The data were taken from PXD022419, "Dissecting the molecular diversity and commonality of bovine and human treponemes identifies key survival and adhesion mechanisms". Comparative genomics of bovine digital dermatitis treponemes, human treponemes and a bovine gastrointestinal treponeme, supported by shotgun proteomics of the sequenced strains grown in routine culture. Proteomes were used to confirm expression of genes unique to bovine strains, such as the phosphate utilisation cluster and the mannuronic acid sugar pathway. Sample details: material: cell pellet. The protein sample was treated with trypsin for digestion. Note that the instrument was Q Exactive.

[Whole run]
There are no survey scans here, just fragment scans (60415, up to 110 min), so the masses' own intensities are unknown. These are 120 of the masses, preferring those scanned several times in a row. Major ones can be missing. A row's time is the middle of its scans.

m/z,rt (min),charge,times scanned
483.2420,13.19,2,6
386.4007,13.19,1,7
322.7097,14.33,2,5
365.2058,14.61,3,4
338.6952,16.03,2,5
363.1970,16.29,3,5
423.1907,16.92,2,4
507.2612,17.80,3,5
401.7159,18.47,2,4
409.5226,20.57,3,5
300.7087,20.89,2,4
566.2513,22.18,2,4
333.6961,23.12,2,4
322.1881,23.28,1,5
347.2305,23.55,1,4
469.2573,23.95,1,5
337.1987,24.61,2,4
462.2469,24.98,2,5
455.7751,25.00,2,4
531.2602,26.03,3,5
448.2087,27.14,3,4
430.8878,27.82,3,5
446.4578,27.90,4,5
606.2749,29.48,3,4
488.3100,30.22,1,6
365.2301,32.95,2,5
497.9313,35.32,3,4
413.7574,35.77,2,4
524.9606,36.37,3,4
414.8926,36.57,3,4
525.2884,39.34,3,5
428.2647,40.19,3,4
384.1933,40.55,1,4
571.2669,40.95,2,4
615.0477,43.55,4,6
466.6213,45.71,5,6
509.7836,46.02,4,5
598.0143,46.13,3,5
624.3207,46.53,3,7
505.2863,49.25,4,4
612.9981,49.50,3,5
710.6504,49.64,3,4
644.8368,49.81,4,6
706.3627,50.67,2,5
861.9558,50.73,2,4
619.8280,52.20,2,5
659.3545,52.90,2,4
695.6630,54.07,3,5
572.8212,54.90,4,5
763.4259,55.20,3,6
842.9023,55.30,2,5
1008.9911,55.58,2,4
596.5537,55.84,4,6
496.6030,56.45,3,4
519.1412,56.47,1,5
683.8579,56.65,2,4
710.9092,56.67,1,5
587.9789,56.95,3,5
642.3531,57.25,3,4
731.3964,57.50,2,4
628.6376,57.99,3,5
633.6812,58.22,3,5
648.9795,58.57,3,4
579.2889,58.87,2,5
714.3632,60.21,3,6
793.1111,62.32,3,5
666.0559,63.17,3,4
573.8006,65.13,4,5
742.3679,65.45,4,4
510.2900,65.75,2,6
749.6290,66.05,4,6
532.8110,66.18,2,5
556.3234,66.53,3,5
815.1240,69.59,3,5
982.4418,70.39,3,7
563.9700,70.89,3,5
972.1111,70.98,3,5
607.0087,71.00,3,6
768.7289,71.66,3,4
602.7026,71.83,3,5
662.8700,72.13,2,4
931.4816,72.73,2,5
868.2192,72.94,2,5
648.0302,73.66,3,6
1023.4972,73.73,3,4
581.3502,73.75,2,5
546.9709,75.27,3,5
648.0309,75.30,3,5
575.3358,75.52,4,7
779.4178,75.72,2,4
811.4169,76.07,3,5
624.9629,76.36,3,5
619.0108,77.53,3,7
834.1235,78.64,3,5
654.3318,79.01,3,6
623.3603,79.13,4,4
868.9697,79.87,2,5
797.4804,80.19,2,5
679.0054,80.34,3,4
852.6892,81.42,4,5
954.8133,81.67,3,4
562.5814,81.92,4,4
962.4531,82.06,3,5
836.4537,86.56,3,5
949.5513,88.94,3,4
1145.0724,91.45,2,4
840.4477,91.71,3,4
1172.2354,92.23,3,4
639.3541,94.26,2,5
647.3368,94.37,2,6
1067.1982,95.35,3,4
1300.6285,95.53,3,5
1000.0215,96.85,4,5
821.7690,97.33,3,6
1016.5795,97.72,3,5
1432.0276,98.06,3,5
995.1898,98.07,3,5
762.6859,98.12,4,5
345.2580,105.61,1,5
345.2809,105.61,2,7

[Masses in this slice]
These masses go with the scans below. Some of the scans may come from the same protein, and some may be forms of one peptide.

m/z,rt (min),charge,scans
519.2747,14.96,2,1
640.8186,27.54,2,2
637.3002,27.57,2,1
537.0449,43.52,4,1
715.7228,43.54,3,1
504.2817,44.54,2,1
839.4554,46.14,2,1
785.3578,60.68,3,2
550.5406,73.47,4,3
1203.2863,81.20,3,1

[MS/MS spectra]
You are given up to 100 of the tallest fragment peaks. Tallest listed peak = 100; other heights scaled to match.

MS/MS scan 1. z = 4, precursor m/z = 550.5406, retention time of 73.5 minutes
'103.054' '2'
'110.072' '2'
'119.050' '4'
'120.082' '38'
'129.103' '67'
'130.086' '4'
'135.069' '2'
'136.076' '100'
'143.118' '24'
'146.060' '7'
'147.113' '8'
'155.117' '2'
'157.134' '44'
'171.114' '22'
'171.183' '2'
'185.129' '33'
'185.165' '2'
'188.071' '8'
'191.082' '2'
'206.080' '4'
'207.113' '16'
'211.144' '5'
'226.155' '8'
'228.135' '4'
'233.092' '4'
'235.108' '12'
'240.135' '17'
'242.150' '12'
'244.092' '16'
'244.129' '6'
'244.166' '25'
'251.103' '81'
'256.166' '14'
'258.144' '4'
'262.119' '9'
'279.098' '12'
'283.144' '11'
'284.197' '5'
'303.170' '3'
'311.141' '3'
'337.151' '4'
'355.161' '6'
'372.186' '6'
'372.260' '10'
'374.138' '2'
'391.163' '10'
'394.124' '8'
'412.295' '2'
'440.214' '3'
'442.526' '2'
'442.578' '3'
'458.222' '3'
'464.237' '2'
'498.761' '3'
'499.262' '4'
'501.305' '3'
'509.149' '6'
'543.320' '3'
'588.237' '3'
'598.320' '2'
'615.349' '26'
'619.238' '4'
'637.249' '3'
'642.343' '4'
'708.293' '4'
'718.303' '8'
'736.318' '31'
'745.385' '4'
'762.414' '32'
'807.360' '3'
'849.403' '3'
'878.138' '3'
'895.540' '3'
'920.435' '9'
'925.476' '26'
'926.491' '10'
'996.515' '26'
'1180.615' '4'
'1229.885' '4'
Peak identities:
* 147.11 = y1
* 244.17 = y2
* 372.26 = y3
* 501.31 = y4
* 615.35 = y5
* 762.41 = y6
* 925.48 = y7
* 996.52 = y8
* 498.76 = y8++
* 279.10 = b2
* 394.12 = b3
* 509.15 = b4
* 637.25 = b5
* 736.32 = b6
* 849.40 = b7
* 920.44 = b8
* 129.10 = y1-H2O
* 130.09 = y1-NH3
* 226.16 = y2-H2O
* 242.15 = y4-H2O++
* 598.32 = y5-NH3
* 745.39 = y6-NH3
* 619.24 = b5-H2O
* 718.30 = b6-H2O
* 251.10 = a2
* 143.12 = internal AV-CO
* 157.13 = internal IA-CO
* 171.11 = internal AV
* 185.13 = internal IA
* 207.11 = internal AY-CO
* 235.11 = internal AY
* 240.14 = internal EK-H2O
* 244.09 = internal NE
* 244.13 = internal DK
* 256.17 = internal ALA
* 258.14 = internal EK
* 262.12 = internal FN
* 283.14 = internal YF-CO
* 284.20 = internal VIA
* 311.14 = internal YF
* 372.19 = internal NEK
* 391.16 = internal FNE
* 412.30 = internal KVIA
* 458.22 = internal DDKV
* 120.08 = F immonium
* 136.08 = Y immonium
Putative peptide: DYDDKVIAVALAYFNEKPK
Confidence in the match: 99%
From: DUF4105 domain-containing protein (TPHV1_310011, A0A0B7GXR2, Treponema phagedenis)

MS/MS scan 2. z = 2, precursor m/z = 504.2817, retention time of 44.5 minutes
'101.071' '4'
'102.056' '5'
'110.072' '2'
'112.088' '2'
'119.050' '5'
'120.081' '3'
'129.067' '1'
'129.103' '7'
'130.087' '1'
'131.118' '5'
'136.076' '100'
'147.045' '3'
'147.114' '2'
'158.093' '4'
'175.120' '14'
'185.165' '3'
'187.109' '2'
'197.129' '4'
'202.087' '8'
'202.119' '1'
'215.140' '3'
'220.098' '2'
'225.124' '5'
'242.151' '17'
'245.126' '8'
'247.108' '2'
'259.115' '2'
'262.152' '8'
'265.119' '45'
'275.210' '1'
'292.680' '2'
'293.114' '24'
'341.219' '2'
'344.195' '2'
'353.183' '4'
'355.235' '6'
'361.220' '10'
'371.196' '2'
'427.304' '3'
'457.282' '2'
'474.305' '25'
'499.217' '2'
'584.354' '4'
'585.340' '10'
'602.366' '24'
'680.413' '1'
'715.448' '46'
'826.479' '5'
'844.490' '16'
Peak identities:
* 175.12 = y1
* 262.15 = y2
* 361.22 = y3
* 474.31 = y4
* 602.37 = y5
* 715.45 = y6
* 844.49 = y7
* 293.11 = b2
* 158.09 = y1-NH3
* 245.13 = y2-NH3
* 344.20 = y3-NH3
* 457.28 = y4-NH3
* 584.35 = y5-H2O
* 585.34 = y5-NH3
* 292.68 = y5-H2O++
* 826.48 = y7-H2O
* 265.12 = a2
* 187.11 = internal VS
* 242.15 = internal LQ
* 341.22 = internal QLV
* 353.18 = internal ELQ-H2O
* 355.24 = internal LQL
* 371.20 = internal ELQ
* 101.07 = Q immonium
* 102.06 = E immonium
* 112.09 = R-NH3 immonium
* 136.08 = Y immonium
Putative peptide: YELQLVSR
Confidence in the match: 99%
From: DUF4105 domain-containing protein (TPHV1_310011, A0A0B7GXR2, Treponema phagedenis)

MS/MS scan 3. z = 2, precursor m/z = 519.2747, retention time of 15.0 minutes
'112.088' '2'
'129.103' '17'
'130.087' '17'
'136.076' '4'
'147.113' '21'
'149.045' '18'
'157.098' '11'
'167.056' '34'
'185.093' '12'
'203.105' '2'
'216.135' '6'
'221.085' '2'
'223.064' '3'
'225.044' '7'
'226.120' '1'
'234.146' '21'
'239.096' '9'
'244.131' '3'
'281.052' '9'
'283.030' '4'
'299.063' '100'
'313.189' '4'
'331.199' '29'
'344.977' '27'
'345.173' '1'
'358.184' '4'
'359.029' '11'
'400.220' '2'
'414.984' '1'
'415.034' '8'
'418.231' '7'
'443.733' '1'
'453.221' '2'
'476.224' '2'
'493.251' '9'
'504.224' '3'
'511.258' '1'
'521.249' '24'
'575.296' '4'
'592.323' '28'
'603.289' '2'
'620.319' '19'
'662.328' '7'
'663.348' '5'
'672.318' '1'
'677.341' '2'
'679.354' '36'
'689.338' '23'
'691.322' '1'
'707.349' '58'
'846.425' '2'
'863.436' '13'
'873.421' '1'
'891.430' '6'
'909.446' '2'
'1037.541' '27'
Peak identities:
* 147.11 = y1
* 234.15 = y2
* 331.20 = y3
* 418.23 = y4
* 358.18 = b4
* 521.25 = b5
* 620.32 = b6
* 707.35 = b7
* 891.43 = b9
* 129.10 = y1-H2O
* 130.09 = y1-NH3
* 216.14 = y2-H2O
* 313.19 = y3-H2O
* 400.22 = y4-H2O
* 863.44 = y9-H2O
* 504.22 = b5-NH3
* 603.29 = b6-NH3
* 689.34 = b7-H2O
* 345.17 = b7-H2O++
* 873.42 = b9-H2O
* 493.25 = a5
* 592.32 = a6
* 679.35 = a7
* 1037.54 = precursor
* 112.09 = R-NH3 immonium
* 136.08 = Y immonium
Putative peptide: RSGGYVSPSK
Confidence in the match: 99%
From: DUF4105 domain-containing protein (TPHV1_310011, A0A0B7GXR2, Treponema phagedenis)

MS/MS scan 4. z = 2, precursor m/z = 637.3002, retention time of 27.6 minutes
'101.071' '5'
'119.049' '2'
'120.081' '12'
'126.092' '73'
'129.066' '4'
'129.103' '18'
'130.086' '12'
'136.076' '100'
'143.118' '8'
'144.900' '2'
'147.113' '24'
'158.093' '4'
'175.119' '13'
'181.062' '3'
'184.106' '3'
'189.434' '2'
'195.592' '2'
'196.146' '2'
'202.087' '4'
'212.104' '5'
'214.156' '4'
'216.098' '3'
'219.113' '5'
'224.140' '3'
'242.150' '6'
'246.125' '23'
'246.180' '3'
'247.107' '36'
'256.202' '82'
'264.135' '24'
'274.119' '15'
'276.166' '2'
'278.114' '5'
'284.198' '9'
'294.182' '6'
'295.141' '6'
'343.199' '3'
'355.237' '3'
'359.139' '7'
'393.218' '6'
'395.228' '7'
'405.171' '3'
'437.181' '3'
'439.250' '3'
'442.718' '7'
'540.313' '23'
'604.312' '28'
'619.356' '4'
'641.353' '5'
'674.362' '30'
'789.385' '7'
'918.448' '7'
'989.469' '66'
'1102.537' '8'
Peak identities:
* 147.11 = y1
* 246.18 = y2
* 393.22 = y3
* 604.31 = y5
* 129.10 = y1-H2O
* 130.09 = y1-NH3
* 540.31 = y5-CH4SO
* 274.12 = b2-H2O
* 437.18 = b3-H2O
* 101.07 = a1
* 264.14 = a2
* 359.14 = internal PNM[Oxidation]
* 136.08 = Y immonium
Putative peptide: QYYNTPNM[Oxidation]VK
Confidence in the match: 90%
From: DUF4105 domain-containing protein (TPHV1_310011, A0A0B7GXR2, Treponema phagedenis)

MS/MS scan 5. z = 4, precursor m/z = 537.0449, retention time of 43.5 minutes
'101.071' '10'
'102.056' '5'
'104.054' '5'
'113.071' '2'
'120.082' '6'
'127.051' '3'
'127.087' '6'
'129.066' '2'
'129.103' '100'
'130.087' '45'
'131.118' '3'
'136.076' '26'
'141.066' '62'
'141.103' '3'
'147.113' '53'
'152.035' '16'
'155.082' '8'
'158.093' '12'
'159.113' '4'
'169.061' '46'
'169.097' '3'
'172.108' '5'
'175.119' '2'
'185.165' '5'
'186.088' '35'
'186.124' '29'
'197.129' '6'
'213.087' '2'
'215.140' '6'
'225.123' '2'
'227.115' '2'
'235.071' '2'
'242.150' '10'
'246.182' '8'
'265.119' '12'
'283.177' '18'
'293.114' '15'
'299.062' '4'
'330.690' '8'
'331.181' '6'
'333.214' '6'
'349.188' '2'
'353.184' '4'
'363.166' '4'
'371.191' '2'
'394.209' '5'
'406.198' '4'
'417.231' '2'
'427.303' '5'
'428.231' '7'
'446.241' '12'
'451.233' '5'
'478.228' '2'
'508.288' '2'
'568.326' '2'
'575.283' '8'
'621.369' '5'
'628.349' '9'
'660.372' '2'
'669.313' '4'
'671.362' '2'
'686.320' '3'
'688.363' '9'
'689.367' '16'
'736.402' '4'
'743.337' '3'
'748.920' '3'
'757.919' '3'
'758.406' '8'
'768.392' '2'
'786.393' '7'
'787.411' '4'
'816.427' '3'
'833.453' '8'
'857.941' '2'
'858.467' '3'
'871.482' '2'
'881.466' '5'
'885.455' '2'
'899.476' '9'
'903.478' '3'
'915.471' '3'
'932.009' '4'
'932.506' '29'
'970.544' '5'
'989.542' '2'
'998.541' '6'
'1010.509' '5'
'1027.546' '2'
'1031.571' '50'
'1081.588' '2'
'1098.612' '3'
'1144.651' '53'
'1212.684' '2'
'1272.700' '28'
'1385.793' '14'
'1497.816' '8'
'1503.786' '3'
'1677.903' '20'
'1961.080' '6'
Peak identities:
* 147.11 = y1
* 246.18 = y2
* 333.21 = y3
* 689.37 = y7
* 932.51 = y9
* 1031.57 = y10
* 1144.65 = y11
* 1272.70 = y12
* 1385.79 = y13
* 757.92 = y14++
* 1677.90 = y15
* 932.01 = y17++
* 186.09 = b2
* 129.10 = y1-H2O
* 130.09 = y1-NH3
* 446.24 = y4-H2O
* 575.28 = y6-NH3
* 671.36 = y7-H2O
* 915.47 = y9-NH3
* 628.35 = y12-NH3++
* 1497.82 = y14-NH3
* 748.92 = y14-H2O++
* 169.06 = b2-NH3
* 451.23 = b5-NH3
* 743.34 = b7-NH3
* 158.09 = a2
* 127.09 = internal PG-CO
* 129.07 = internal AG
* 141.10 = internal PA-CO
* 155.08 = internal PG
* 169.10 = internal PA
* 186.12 = internal GK
* 242.15 = internal LQ
* 265.12 = internal YE-CO
* 283.18 = internal PGK
* 293.11 = internal YE
* 349.19 = internal GKY
* 353.18 = internal ELQ-H2O
* 371.19 = internal ELQ
* 406.20 = internal YEL
* 478.23 = internal GKYE
* 688.36 = internal PGKYEL
* 101.07 = Q immonium
* 102.06 = E immonium
* 104.05 = M immonium
* 136.08 = Y immonium
Putative peptide: ANPGKYELQLVSRPAGMSVK
Confidence in the match: 99%
From: DUF4105 domain-containing protein (TPHV1_310011, A0A0B7GXR2, Treponema phagedenis)

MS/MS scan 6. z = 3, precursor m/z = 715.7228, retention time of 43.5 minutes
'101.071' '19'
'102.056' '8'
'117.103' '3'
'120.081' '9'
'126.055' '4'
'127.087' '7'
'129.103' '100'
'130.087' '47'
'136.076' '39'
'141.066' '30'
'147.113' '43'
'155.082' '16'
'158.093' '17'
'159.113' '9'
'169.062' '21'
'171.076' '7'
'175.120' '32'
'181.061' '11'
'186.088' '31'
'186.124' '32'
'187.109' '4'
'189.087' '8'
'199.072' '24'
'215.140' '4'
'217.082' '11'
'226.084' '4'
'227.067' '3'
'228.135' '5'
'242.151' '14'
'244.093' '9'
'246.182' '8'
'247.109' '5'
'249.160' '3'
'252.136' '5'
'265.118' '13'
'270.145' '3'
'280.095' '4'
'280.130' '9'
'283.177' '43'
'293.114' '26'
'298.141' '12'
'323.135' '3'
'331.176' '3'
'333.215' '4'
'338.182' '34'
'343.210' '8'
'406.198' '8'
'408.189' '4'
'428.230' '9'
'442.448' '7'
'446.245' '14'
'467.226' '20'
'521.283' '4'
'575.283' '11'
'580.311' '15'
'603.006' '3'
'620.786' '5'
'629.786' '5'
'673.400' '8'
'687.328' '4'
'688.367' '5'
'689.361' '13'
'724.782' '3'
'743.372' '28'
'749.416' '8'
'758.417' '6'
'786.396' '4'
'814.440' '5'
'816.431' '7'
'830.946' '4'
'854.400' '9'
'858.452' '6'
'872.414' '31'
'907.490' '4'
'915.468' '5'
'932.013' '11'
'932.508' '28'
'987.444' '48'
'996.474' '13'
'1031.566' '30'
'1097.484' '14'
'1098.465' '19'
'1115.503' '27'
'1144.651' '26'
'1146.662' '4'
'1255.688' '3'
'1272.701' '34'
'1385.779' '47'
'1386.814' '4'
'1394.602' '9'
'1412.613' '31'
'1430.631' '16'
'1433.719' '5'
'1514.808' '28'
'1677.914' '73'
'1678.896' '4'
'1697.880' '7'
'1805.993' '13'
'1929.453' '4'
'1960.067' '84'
The same neutral mass as scan 5, in a different charge state and at about the same time. Recurring here: that scan's y7, y9, y10, y11, y12, y13, y15 and y17++.
Peak identities:
* 147.11 = y1
* 246.18 = y2
* 333.22 = y3
* 521.28 = y5
* 689.36 = y7
* 932.51 = y9
* 1031.57 = y10
* 1144.65 = y11
* 1272.70 = y12
* 1385.78 = y13
* 1514.81 = y14
* 1677.91 = y15
* 1805.99 = y16
* 932.01 = y17++
* 1960.07 = y18
* 186.09 = b2
* 129.10 = y1-H2O
* 130.09 = y1-NH3
* 446.25 = y4-H2O
* 252.14 = y5-H2O++
* 575.28 = y6-NH3
* 915.47 = y9-NH3
* 1255.69 = y12-NH3
* 749.42 = y14-NH3++
* 830.95 = y15-NH3++
* 169.06 = b2-NH3
* 323.14 = b4-NH3
* 158.09 = a2
* 127.09 = internal PG-CO
* 155.08 = internal PG
* 159.11 = internal VS-CO
* 186.12 = internal GK
* 187.11 = internal VS
* 242.15 = internal LQ
* 265.12 = internal YE-CO
* 283.18 = internal PGK
* 293.11 = internal YE
* 343.21 = internal VSR
* 406.20 = internal YEL
* 688.37 = internal PGKYEL
* 101.07 = Q immonium
* 102.06 = E immonium
* 136.08 = Y immonium
Putative peptide: ANPGKYELQLVSRPAGMSVK
Confidence in the match: 99%
From: DUF4105 domain-containing protein (TPHV1_310011, A0A0B7GXR2, Treponema phagedenis)
Probable co-eluting peptide: ESVQDEYIEYR/2 at m/z 715.83, with y1 175.12, b2 217.08, y2 338.18, y3 467.23, y4 580.31, y5 743.37, y6 872.41, y7 987.44, y8 1115.50

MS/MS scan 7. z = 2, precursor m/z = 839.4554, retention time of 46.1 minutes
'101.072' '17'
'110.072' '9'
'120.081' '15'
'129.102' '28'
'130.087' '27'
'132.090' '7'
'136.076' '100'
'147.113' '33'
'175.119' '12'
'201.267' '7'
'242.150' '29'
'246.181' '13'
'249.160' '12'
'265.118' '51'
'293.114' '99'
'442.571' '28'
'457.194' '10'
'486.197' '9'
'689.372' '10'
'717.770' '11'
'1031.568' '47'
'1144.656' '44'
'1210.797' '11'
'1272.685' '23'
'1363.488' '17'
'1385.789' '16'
Relative to scan 6, this peptide measures about 467.25 Da lighter. Shared peaks include that scan's y1, y2, y7, y10, y11, y12 and y13.
Peak identities:
* 147.11 = y1
* 246.18 = y2
* 689.37 = y7
* 1031.57 = y10
* 1144.66 = y11
* 1272.69 = y12
* 1385.79 = y13
* 293.11 = b2
* 129.10 = y1-H2O
* 130.09 = y1-NH3
* 265.12 = a2
* 242.15 = internal LQ
* 101.07 = Q immonium
* 136.08 = Y immonium
Putative peptide: YELQLVSRPAGMSVK
Confidence in the match: 99%
From: DUF4105 domain-containing protein (TPHV1_310011, A0A0B7GXR2, Treponema phagedenis)

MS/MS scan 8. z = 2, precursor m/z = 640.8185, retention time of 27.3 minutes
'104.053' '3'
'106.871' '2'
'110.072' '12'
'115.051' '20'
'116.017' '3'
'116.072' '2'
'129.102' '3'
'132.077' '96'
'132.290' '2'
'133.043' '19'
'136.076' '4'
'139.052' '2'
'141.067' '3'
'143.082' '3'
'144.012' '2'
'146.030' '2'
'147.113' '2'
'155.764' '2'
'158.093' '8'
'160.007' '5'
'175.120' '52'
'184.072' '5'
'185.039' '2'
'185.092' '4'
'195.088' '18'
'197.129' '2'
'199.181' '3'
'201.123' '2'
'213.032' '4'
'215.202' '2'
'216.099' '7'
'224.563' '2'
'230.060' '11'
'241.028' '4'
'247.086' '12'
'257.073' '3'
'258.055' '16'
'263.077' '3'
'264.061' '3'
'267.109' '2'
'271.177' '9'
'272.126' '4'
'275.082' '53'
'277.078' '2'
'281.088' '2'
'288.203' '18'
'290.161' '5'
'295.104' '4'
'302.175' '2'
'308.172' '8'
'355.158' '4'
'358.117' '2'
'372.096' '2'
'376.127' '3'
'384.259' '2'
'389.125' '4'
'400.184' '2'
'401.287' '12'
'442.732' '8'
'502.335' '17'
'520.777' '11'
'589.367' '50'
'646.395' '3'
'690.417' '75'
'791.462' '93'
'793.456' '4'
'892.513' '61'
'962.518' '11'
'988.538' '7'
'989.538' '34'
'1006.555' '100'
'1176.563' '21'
Peak identities:
* 175.12 = y1
* 288.20 = y2
* 401.29 = y3
* 502.34 = y4
* 589.37 = y5
* 690.42 = y6
* 791.46 = y7
* 892.51 = y8
* 1006.56 = y9
* 275.08 = b2
* 389.13 = b3
* 158.09 = y1-NH3
* 271.18 = y2-NH3
* 384.26 = y3-NH3
* 988.54 = y9-H2O
* 989.54 = y9-NH3
* 257.07 = b2-H2O
* 258.06 = b2-NH3
* 372.10 = b3-NH3
* 247.09 = a2
* 216.10 = internal NT
* 358.12 = internal C[Carbamidomethyl]NT-H2O
* 376.13 = internal C[Carbamidomethyl]NT
* 133.04 = C(cam) immonium
Putative peptide: NC[Carbamidomethyl]NTTTSTIIR
Confidence in the match: 99%
From: DUF4105 domain-containing protein (TPHV1_310011, A0A0B7GXR2, Treponema phagedenis)

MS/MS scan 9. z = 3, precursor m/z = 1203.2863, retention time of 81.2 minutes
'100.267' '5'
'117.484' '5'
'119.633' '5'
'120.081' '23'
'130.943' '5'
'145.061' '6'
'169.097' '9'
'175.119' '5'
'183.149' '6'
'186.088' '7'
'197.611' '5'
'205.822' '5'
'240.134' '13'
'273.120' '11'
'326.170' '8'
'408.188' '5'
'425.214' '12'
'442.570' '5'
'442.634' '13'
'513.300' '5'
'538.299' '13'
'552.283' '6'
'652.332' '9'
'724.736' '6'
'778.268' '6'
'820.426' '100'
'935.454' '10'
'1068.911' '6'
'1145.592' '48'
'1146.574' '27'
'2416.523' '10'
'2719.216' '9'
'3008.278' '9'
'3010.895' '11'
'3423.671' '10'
Peak identities: no assignments
Putative peptide: unidentified

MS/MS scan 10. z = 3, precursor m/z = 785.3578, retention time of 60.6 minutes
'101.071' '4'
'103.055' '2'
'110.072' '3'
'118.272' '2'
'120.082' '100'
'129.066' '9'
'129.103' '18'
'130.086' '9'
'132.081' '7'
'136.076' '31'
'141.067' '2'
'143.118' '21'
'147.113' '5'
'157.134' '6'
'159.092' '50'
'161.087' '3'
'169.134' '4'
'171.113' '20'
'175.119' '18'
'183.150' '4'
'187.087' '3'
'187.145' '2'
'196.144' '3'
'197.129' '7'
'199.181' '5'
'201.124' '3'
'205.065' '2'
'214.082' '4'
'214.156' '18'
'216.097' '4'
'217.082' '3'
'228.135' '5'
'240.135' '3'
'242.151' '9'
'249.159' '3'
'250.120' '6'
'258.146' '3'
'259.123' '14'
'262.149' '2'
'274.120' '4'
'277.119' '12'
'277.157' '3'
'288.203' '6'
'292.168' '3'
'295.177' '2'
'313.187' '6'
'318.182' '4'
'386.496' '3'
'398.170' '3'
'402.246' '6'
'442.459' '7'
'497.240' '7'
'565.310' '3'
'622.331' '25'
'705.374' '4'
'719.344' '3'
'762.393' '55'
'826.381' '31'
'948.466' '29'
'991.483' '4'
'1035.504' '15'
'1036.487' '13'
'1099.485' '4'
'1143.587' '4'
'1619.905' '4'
Peak identities:
* 175.12 = y1
* 288.20 = y2
* 402.25 = y3
* 565.31 = y4
* 622.33 = y5
* 826.38 = y7
* 171.11 = b2
* 318.18 = b3
* 762.39 = y7-CH4SO
* 948.47 = y8-CH4SO
* 1035.50 = y9-CH4SO
* 143.12 = a2
* 101.07 = internal GA-CO
* 129.07 = internal GA
* 205.07 = internal GM[Oxidation]
* 216.10 = internal SGA
* 217.08 = internal ES
* 228.14 = internal NI
* 274.12 = internal SW
* 277.12 = internal FE
* 120.08 = F immonium
* 136.08 = Y immonium
* 159.09 = W immonium
Putative peptide: AVFESGAGSSGSFASWGM[Oxidation]GYNIR
Confidence in the match: 90%
From: DUF4105 domain-containing protein (TPHV1_310011, A0A0B7GXR2, Treponema phagedenis)

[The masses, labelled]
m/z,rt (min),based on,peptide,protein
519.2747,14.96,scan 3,RSGGYVSPSK,DUF4105 domain-containing protein (A0A0B7GXR2)
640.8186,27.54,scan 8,NC[Carbamidomethyl]NTTTSTIIR,DUF4105 domain-containing protein (A0A0B7GXR2)
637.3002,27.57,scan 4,QYYNTPNM[Oxidation]VK,DUF4105 domain-containing protein (A0A0B7GXR2)
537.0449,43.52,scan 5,ANPGKYELQLVSRPAGMSVK,DUF4105 domain-containing protein (A0A0B7GXR2)
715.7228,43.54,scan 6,ANPGKYELQLVSRPAGMSVK,DUF4105 domain-containing protein (A0A0B7GXR2)
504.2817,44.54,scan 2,YELQLVSR,DUF4105 domain-containing protein (A0A0B7GXR2)
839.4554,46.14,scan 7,YELQLVSRPAGMSVK,DUF4105 domain-containing protein (A0A0B7GXR2)
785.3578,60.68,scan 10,AVFESGAGSSGSFASWGM[Oxidation]GYNIR,DUF4105 domain-containing protein (A0A0B7GXR2)
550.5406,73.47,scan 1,DYDDKVIAVALAYFNEKPK,DUF4105 domain-containing protein (A0A0B7GXR2)
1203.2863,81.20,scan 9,unassigned,-

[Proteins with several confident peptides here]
- Scans 1, 2, 3, 4, 5, 6, 7, 8 and 10: 8 peptides of DUF4105 domain-containing protein (TPHV1_310011, A0A0B7GXR2, Treponema phagedenis). These scans cover residues 82-153 and 161-181 of its 192 residues.